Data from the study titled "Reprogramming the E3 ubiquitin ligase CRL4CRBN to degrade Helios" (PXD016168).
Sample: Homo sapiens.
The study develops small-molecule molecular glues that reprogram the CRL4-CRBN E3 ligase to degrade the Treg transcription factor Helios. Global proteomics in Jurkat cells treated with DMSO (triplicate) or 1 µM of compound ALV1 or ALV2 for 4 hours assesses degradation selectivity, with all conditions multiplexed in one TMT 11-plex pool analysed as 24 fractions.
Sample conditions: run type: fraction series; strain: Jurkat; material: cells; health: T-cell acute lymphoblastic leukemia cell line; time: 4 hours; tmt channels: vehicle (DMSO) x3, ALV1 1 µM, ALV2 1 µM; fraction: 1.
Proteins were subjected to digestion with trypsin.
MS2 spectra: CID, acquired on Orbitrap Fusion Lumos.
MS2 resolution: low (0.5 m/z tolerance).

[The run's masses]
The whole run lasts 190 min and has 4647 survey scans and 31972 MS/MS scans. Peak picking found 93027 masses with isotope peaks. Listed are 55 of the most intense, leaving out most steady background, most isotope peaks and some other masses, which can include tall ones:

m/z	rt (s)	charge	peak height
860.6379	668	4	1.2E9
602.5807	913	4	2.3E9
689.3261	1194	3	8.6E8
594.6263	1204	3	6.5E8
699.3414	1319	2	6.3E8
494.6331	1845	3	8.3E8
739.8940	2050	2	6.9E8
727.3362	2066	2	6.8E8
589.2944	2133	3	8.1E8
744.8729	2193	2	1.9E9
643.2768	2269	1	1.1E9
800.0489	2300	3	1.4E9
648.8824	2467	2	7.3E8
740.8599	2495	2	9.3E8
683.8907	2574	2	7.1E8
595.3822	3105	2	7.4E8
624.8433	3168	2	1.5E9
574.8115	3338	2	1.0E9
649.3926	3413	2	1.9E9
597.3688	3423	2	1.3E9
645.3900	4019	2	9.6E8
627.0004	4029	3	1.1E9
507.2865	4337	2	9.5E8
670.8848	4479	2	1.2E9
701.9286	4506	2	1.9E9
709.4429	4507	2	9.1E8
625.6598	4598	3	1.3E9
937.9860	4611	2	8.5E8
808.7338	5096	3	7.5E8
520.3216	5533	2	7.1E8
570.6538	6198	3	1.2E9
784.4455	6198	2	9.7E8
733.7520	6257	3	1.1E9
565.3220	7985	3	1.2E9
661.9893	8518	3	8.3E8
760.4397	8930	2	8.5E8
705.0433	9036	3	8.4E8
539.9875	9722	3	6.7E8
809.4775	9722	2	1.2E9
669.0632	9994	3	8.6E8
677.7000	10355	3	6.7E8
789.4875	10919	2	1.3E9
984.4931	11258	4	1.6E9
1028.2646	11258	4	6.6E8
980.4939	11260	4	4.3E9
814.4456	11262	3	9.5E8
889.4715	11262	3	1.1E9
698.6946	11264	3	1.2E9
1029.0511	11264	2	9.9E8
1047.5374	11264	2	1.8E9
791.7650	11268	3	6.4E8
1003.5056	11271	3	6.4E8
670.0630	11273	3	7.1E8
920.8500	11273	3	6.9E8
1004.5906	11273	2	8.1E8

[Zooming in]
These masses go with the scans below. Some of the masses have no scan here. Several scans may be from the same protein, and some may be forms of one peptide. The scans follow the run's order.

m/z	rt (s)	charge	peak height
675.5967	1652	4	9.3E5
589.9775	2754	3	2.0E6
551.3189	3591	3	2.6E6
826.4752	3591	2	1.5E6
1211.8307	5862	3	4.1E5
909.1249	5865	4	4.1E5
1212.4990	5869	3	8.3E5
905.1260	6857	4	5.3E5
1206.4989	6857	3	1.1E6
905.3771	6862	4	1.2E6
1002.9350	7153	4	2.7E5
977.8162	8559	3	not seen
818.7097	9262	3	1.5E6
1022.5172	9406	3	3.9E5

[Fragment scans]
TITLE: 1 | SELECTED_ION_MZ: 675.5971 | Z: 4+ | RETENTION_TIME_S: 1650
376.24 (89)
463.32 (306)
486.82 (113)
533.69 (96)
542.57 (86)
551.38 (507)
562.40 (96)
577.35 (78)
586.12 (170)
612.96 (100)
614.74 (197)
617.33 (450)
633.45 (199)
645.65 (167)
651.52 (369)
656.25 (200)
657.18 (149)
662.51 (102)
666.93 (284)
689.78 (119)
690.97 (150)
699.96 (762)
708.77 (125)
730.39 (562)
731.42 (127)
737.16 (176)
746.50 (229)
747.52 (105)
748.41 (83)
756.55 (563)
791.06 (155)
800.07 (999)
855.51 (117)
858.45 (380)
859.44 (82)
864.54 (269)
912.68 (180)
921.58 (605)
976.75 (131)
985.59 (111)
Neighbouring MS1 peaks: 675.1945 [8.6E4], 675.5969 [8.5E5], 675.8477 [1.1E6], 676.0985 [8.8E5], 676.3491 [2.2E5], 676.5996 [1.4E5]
What each peak is: y_1+ +K[+229.1629] (376.24), y_2+ +S (463.32), y_4+ +GL (633.45), y_5+ +D (748.41), y_8++ +HHT (562.40), y_9++ +T (612.96), y_10++ +S (656.25), y_11++ +S (699.96), y_12++ +L (756.55), y_13++ +S (800.07), y_14++ +E (864.54), y_15++ +N (921.58), y_16++ +Q (985.59), b_4+ (617.33), b_5+ +L (730.39), b_6+ +Q (858.45), b_10++ (651.52), y_13-H2O++ (791.06), b_16++ or y_16-H2O++ (976.75), b_6+ M+1 (859.44)
Peptide: [+229.1629]-SENGLQNESLSSTHHTDGLSK[+229.1629]
Conf.: 0.99
Next best: none
Protein: Sentrin-specific protease 6 (SENP6, Q9GZR1)

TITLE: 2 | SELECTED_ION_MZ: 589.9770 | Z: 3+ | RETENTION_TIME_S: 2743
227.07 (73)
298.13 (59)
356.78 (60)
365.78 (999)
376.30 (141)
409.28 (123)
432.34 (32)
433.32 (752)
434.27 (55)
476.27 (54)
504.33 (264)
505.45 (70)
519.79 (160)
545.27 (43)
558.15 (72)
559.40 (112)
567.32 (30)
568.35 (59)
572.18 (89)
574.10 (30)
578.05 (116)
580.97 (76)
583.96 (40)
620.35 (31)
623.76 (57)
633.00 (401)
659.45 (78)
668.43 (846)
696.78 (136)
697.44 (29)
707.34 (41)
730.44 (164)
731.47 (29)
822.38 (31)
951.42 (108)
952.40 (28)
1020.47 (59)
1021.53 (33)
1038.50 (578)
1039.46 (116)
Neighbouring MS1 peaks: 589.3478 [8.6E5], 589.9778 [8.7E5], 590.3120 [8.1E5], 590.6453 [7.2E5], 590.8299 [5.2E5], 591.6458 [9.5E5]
What each peak is: y_1+ +K[+229.1629] (376.30), y_2+ +G (433.32), y_3+ +A (504.33), y_5+ +PE (730.44), y_5++ (365.78), y_6++ +S (409.28), b_3+ +[+229.1629]-LNY (620.35), b_4+ +S (707.34), b_5+ +D (822.38), b_6+ +E (951.42), b_6++ (476.27), b_7+ +S (1038.50), b_7++ (519.79), b_8++ +P (568.35), b_9++ +E (633.00), b_10++ +A (668.43), b_11++ +G (696.78), b_7-H2O+ (1020.47), b_8-H2O++ (559.40), b_9-H2O++ (623.76), b_10-H2O++ (659.45), y_2+ M+1 (434.27), y_3+ M+1 (505.45), y_5+ M+1 (731.47), b_6+ M+1 (952.40), b_7-H2O+ M+1 (1021.53), b_7+ M+1 (1039.46)
Peptide: [+229.1629]-LNYSDESPEAGK[+229.1629]
Conf.: 0.99
Next best: none
Protein: Sentrin-specific protease 6 (SENP6, Q9GZR1)

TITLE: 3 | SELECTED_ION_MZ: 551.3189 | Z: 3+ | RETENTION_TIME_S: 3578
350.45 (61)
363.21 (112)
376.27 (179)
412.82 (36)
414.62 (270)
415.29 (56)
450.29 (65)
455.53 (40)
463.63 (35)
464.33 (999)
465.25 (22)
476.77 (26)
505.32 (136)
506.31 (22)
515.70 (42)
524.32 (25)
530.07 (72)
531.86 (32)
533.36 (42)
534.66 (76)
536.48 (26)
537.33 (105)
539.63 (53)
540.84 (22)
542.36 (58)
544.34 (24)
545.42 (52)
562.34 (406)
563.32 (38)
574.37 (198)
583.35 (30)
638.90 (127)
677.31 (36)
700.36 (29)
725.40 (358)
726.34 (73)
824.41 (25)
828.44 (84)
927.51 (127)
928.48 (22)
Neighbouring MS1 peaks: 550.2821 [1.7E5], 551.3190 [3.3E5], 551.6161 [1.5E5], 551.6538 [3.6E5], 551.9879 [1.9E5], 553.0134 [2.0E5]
What each peak is: y_1+ +K[+229.1629] (376.27), y_2+ +E (505.32), y_3+ +G (562.34), y_4+ +Y (725.40), y_4++ (363.21), y_5+ +V (824.41), y_5++ (412.82), y_6++ +Q (476.77), b_5+ (700.36), b_6+ +Q (828.44), b_6++ (414.62), b_7+ +V (927.51), b_7++ (464.33), b_9++ +YG (574.37), b_10++ +E (638.90), y_2+ M+1 (506.31), y_3+ M+1 (563.32), y_4+ M+1 (726.34), b_7+ M+1 (928.48)
Peptide: [+229.1629]-AISAQQVYGEK[+229.1629]
Conf.: 0.99
Next best: none
Protein: Enhancer of polycomb homolog 1 (EPC1, Q9H2F5)

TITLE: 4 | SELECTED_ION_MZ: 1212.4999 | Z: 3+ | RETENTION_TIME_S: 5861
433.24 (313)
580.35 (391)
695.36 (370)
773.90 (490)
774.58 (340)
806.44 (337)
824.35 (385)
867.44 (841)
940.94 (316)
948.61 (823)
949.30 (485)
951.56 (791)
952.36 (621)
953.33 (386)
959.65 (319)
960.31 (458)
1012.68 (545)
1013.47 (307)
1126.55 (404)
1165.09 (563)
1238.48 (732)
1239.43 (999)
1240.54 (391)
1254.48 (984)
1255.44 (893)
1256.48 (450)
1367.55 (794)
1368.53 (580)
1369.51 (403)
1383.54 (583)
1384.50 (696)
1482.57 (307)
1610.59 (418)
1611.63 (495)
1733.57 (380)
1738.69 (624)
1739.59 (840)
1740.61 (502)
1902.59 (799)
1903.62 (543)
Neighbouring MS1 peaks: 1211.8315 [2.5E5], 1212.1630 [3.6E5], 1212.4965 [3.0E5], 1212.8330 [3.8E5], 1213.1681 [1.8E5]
What each peak is: y_2+ +GK[+229.1629] (433.24), y_3+ +M[+15.9949] (580.35), y_4+ +D (695.36), y_5+ +E (824.35), y_9+ (1254.48), y_10+ +E (1383.54), y_11++ +Y (773.90), y_14++ +YGE (948.61), y_15++ +Q (1012.68), b_6+ (960.31), b_8+ +DY (1238.48), b_9+ +E (1367.55), b_11+ +NE (1610.59), b_12+ +Q (1738.69), b_13++ +Y (951.56), y_9+ M+1 (1255.44), b_9+ M+1 (1368.53), b_11+ M+1 (1611.63)
Peptide: [+229.1629]-SYGMYEDYENEQYGEYEGDEEEDM[+15.9949]GK[+229.1629] at M+2
Conf.: 0.95
Next best: none
Protein: Zinc finger CCCH domain-containing protein 4 (ZC3H4, Q9UPT8)

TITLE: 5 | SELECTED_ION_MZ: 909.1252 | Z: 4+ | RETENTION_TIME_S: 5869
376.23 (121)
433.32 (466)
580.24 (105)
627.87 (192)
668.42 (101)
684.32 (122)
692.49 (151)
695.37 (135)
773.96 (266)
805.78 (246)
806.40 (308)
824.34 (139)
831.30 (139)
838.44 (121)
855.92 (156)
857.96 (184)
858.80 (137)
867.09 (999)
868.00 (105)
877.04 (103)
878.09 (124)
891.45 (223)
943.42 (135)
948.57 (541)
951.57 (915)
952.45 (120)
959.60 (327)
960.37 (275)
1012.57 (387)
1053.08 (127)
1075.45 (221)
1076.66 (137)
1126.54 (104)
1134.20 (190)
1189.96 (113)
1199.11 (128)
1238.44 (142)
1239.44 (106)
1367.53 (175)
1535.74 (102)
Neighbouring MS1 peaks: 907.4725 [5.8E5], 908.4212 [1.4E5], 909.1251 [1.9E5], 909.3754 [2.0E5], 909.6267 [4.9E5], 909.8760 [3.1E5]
What each peak is: y_1+ +K[+229.1629] (376.23), y_2+ +G (433.32), y_3+ +M[+15.9949] (580.24), y_4+ +D (695.37), y_5+ +E (824.34), y_9++ (627.87), y_10++ +E (692.49), y_11++ +Y (773.96), y_12++ +E (838.44), y_13++ +G (867.09), y_14++ +Y (948.57), y_15++ +Q (1012.57), y_17++ +NE (1134.20), b_4+ (668.42), b_5+ +Y (831.30), b_7+ +ED (1075.45), b_8+ +Y (1238.44), b_9+ +E (1367.53), b_9++ (684.32), b_11++ +NE (805.78), b_13++ +QY (951.57), y_5-H2O+ (806.40), y_13-H2O++ (857.96), b_8+ M+1 (1239.44)
Peptide: [+229.1629]-SYGMYEDYENEQYGEYEGDEEEDM[+15.9949]GK[+229.1629]
Conf.: 0.99
Next best: none
Protein: Zinc finger CCCH domain-containing protein 4 (ZC3H4, Q9UPT8)

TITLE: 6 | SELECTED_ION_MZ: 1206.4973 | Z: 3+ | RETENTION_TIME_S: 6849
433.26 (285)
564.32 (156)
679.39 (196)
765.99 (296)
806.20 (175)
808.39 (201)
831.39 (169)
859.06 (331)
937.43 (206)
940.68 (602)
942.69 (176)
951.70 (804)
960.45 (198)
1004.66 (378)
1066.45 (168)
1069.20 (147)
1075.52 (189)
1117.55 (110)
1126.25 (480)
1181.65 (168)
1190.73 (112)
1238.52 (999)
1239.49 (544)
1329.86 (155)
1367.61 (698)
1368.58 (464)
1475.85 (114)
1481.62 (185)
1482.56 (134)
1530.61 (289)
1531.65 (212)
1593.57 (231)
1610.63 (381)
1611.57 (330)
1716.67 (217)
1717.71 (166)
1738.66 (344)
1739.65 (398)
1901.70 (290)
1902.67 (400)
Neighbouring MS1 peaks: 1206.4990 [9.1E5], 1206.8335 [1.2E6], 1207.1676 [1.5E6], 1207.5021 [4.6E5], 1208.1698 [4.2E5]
Against scan 5, the neutral mass is about 16.00 Da lighter. Recurring here: that scan's b_5+, b_7+, b_13++ and y_2+. Moved by the same mass, divided by the ion's charge: scan 5's y_3+ to 564.32, y_4+ to 679.39, y_5+ to 808.39, y_11++ to 765.99, y_13++ to 859.06.
What each peak is: y_2+ +GK[+229.1629] (433.26), y_3+ +M (564.32), y_4+ +D (679.39), y_5+ +E (808.39), y_6+ +E (937.43), y_7+ +E (1066.45), y_10+ +EGD (1367.61), y_11+ +Y (1530.61), y_11++ (765.99), y_13+ +GE (1716.67), y_13++ (859.06), y_14++ +Y (940.68), y_15++ +Q (1004.66), y_16++ +E (1069.20), y_20++ (1329.86), y_22++ +YE (1475.85), b_5+ (831.39), b_6+ +E (960.45), b_7+ +D (1075.52), b_10+ +YEN (1481.62), b_11+ +E (1610.63), b_12+ +Q (1738.66), b_13+ +Y (1901.70), b_13++ (951.70), y_17++ or b_16++ (1126.25), y_18++ or b_17++ (1190.73), y_9+ or b_8+ (1238.52), b_11-NH3+ or b_24++ (1593.57), y_10+ M+1 (1368.58), b_10+ M+1 (1482.56), y_11+ M+1 (1531.65), b_11+ M+1 (1611.57), y_13+ M+1 (1717.71), b_12+ M+1 (1739.65), b_13+ M+1 (1902.67)
Peptide: [+229.1629]-SYGMYEDYENEQYGEYEGDEEEDMGK[+229.1629]
Conf.: 0.99
Next best: none
Protein: Zinc finger CCCH domain-containing protein 4 (ZC3H4, Q9UPT8)

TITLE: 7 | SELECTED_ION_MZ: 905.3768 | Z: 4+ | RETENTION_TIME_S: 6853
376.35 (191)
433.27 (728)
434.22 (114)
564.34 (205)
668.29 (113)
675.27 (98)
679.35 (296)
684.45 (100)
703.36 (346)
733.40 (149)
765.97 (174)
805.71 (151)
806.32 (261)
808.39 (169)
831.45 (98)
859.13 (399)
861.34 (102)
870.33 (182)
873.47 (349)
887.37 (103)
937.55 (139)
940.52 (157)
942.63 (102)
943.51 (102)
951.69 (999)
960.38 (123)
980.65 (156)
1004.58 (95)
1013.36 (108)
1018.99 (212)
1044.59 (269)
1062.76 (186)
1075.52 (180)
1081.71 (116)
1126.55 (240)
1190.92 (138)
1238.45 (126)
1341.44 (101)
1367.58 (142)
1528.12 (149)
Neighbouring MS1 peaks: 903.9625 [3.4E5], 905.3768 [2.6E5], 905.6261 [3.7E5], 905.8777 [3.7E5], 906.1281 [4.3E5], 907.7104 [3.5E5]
What each peak is: y_1+ +K[+229.1629] (376.35), y_2+ +G (433.27), y_3+ +M (564.34), y_4+ +D (679.35), y_5+ +E (808.39), y_6+ +E (937.55), y_11++ (765.97), y_13++ +GE (859.13), y_14++ +Y (940.52), y_15++ +Q (1004.58), b_4+ (668.29), b_5+ +Y (831.45), b_6+ +E (960.38), b_7+ +D (1075.52), b_13++ (951.69), b_15++ +GE (1044.59), b_20++ (1341.44), b_13-H2O++ (942.63), y_10++ or b_9++ (684.45), y_18++ or b_17++ (1190.92), y_9+ or b_8+ (1238.45), y_10+ or b_9+ (1367.58), y_2+ M+1 (434.22)
Peptide: [+229.1629]-SYGMYEDYENEQYGEYEGDEEEDMGK[+229.1629] at M+1
Conf.: 0.70
Next best: [+229.1629]-SYGMYEDYEN[+0.9840]EQYGEYEGDEEEDMGK[+229.1629] (0.25)
A deamidated peptide is hard to tell from a heavier isotope of the unmodified one.
Protein: Zinc finger CCCH domain-containing protein 4 (ZC3H4, Q9UPT8)

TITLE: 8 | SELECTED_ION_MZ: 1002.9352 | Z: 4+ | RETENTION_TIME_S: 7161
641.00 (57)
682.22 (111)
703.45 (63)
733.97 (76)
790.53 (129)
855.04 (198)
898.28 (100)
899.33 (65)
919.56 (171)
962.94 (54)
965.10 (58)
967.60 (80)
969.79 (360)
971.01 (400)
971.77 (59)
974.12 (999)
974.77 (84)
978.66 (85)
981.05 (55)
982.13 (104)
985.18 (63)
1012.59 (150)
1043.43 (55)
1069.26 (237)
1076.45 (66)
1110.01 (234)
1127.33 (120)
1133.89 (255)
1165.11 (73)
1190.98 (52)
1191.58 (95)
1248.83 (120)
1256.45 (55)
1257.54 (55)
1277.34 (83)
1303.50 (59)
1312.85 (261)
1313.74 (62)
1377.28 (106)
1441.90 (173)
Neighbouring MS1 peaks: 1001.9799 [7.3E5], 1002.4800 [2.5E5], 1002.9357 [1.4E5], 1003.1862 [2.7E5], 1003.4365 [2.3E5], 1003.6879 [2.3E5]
What each peak is: y_6+ (682.22), y_8+ +DT (898.28), y_10+ +TQ (1127.33), y_11+ +E (1256.45), b_9++ (641.00), b_11++ +GE (733.97), b_12++ +L (790.53), b_13++ +E (855.04), b_14++ +E (919.56), b_16++ +GE (1012.59), b_17++ +L (1069.26), b_18++ +E (1133.89), b_19++ +D (1190.98), b_20++ +D (1248.83), b_21++ +G (1277.34), b_22++ +A (1312.85), b_23++ +E (1377.28), b_24++ +E (1441.90), b_22-H2O++ (1303.50), precursor-H3PO4++++ (978.66), y_8+ M+1 (899.33)
Peptide: [+229.1629]-LPLPDDREDGELEEGELEDDGAEETQDTS[+79.9663]GGPER
Conf.: 0.65
Next best: [+229.1629]-LPLPDDREDGELEEGELEDDGAEETQDT[+79.9663]SGGPER (0.10); [+229.1629]-LPLPDDREDGELEEGELEDDGAEET[+79.9663]QDTSGGPER (0.10)
Localization is not certain.
Protein: Zinc finger CCCH domain-containing protein 4 (ZC3H4, Q9UPT8)

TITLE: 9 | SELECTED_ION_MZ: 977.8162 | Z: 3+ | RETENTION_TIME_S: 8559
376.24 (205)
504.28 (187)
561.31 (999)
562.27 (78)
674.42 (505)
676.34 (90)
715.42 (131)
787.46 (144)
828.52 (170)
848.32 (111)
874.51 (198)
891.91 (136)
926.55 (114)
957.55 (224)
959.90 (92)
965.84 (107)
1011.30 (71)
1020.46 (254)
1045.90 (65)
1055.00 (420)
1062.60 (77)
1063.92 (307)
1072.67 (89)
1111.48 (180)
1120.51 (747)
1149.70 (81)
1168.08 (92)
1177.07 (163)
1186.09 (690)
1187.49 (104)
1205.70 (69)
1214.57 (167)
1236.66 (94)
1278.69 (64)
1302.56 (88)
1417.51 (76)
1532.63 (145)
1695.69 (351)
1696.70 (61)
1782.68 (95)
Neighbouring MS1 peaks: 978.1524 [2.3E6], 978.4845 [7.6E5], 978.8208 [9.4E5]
What each peak is: y_1+ +K[+229.1629] (376.24), y_2+ +Q (504.28), y_3+ +G (561.31), y_4+ +L (674.42), y_5+ +L (787.46), y_6+ +S (874.51), y_8+ +ST (1062.60), y_9+ +S (1149.70), y_10+ +S (1236.66), b_5+ (715.42), b_6+ +L (828.52), b_7+ +E (957.55), b_9+ +DD (1187.49), b_10+ +D (1302.56), b_11+ +D (1417.51), b_12+ +D (1532.63), b_13+ +Y (1695.69), b_13++ (848.32), b_14+ +S (1782.68), b_14++ (891.91), b_20++ (1186.09), b_21++ +G (1214.57), b_22++ +Q (1278.69), b_15-H2O++ (926.55), b_17-H2O++ (1020.46), b_18-H2O++ (1063.92), b_19-H2O++ (1120.51), b_20-H2O++ (1177.07), b_21-H2O++ (1205.70), b_8+ or b_18++ (1072.67), y_3+ M+1 (562.27), b_13+ M+1 (1696.70)
Peptide: [+229.1629]-IAATELEDDDDDYSSSTSLLGQK[+229.1629]
Conf.: 0.99
Next best: none
Protein: Splicing factor 3B subunit 1 (SF3B1, O75533)

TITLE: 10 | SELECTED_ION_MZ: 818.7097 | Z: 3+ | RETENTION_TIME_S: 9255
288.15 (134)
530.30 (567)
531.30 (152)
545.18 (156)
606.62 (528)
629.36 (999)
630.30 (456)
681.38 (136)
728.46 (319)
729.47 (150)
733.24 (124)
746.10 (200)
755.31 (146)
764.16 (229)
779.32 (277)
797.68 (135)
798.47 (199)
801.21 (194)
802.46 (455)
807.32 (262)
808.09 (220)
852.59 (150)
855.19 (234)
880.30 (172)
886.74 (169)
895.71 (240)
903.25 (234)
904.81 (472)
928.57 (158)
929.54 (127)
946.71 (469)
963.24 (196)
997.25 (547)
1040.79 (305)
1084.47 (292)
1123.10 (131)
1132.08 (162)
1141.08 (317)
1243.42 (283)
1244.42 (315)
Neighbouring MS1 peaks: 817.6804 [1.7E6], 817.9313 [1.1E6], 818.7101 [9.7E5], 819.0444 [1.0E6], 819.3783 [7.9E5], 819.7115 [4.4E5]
What each peak is: y_4+ (530.30), y_5+ +V (629.36), y_6+ +V (728.46), y_8+ +LS (928.57), y_11++ +PDA (606.62), y_14++ +SEE (779.32), y_15++ +M[+15.9949] (852.59), y_16++ +T (903.25), y_17++ +S (946.71), y_18++ +T (997.25), y_19++ +S (1040.79), b_11+ (1243.42), b_14++ +PDA (764.16), b_18++ (963.24), y_7-NH3+ (798.47), b_5-H2O+ (545.18), b_7-H2O+ (733.24), b_8-H2O+ (880.30), y_2+ or b_2+ (288.15), y_4+ M+1 (531.30), y_5+ M+1 (630.30), y_6+ M+1 (729.47)
Peptide: [+42.0106]-MNSSTSTM[+15.9949]SEEPDALSVVNQLR
Conf.: 0.98
Next best: none
Protein: Armadillo repeat-containing protein 1 (ARMC1, Q9NVT9)

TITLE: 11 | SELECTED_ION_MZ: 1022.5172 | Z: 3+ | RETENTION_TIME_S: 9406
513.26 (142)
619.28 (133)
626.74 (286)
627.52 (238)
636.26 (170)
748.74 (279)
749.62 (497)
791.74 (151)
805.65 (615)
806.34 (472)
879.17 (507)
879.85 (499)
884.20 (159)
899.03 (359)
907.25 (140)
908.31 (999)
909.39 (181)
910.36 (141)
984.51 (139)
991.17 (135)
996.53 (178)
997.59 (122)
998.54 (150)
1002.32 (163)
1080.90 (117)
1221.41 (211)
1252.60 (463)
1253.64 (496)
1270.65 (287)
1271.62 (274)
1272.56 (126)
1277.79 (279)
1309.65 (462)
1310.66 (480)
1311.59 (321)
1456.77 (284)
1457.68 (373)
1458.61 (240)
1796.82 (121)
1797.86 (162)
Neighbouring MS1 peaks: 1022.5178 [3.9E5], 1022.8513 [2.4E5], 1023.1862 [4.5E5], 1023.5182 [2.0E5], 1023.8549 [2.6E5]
What each peak is: y_5+ (513.26), y_12+ (1252.60), y_13+ +G (1309.65), y_14+ +F (1456.77), b_3+ +[+229.1629]-IFE (619.28), b_9+ (1270.65), b_9++ (636.26), b_12++ +PEI (805.65), b_13++ +F (879.17), b_14++ +G (907.25), b_9-NH3+ (1253.64), y_12++ or b_9-H2O++ (626.74), y_9+ or y_25+++ (908.31), b_9+ M+1 (1271.62)
Peptide: [+229.1629]-IFEQHLGSEPEIFGPC[+57.0215]SPGQLGPSPR
Conf.: 0.90
Next best: none
Protein: KICSTOR complex protein SZT2 (SZT2, Q5T011)

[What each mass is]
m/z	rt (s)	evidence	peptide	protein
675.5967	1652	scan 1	[+229.1629]-SENGLQNESLSSTHHTDGLSK[+229.1629]	SENP6
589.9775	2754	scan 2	[+229.1629]-LNYSDESPEAGK[+229.1629]	SENP6
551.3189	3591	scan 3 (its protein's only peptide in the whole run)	[+229.1629]-AISAQQVYGEK[+229.1629]	EPC1 (rests on one peptide)
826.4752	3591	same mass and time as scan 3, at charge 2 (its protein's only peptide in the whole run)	[+229.1629]-AISAQQVYGEK[+229.1629]	EPC1 (rests on one peptide)
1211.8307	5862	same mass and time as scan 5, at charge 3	[+229.1629]-SYGMYEDYENEQYGEYEGDEEEDM[+15.9949]GK[+229.1629]	ZC3H4
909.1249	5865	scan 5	[+229.1629]-SYGMYEDYENEQYGEYEGDEEEDM[+15.9949]GK[+229.1629]	ZC3H4
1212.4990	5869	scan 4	[+229.1629]-SYGMYEDYENEQYGEYEGDEEEDM[+15.9949]GK[+229.1629] at M+2	ZC3H4
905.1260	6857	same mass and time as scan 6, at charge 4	[+229.1629]-SYGMYEDYENEQYGEYEGDEEEDMGK[+229.1629]	ZC3H4
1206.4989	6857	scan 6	[+229.1629]-SYGMYEDYENEQYGEYEGDEEEDMGK[+229.1629]	ZC3H4
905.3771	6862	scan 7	[+229.1629]-SYGMYEDYENEQYGEYEGDEEEDMGK[+229.1629] at M+1 (uncertain)	ZC3H4
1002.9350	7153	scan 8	[+229.1629]-LPLPDDREDGELEEGELEDDGAEETQDTS[+79.9663]GGPER (site uncertain)	ZC3H4
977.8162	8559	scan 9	[+229.1629]-IAATELEDDDDDYSSSTSLLGQK[+229.1629]	SF3B1
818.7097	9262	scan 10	[+42.0106]-MNSSTSTM[+15.9949]SEEPDALSVVNQLR	ARMC1
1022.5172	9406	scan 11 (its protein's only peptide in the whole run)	[+229.1629]-IFEQHLGSEPEIFGPC[+57.0215]SPGQLGPSPR	SZT2 (rests on one peptide)

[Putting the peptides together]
- Scans 1 and 2: 2 peptides of Sentrin-specific protease 6 (SENP6, Q9GZR1). These scans cover residues 890-910 and 913-924 of its 1112 residues.
- Scans 4, 5, 6, 7 and 8: 2 peptides of Zinc finger CCCH domain-containing protein 4 (ZC3H4, Q9UPT8). These scans cover residues 48-81 and 189-214 of its 1303 residues.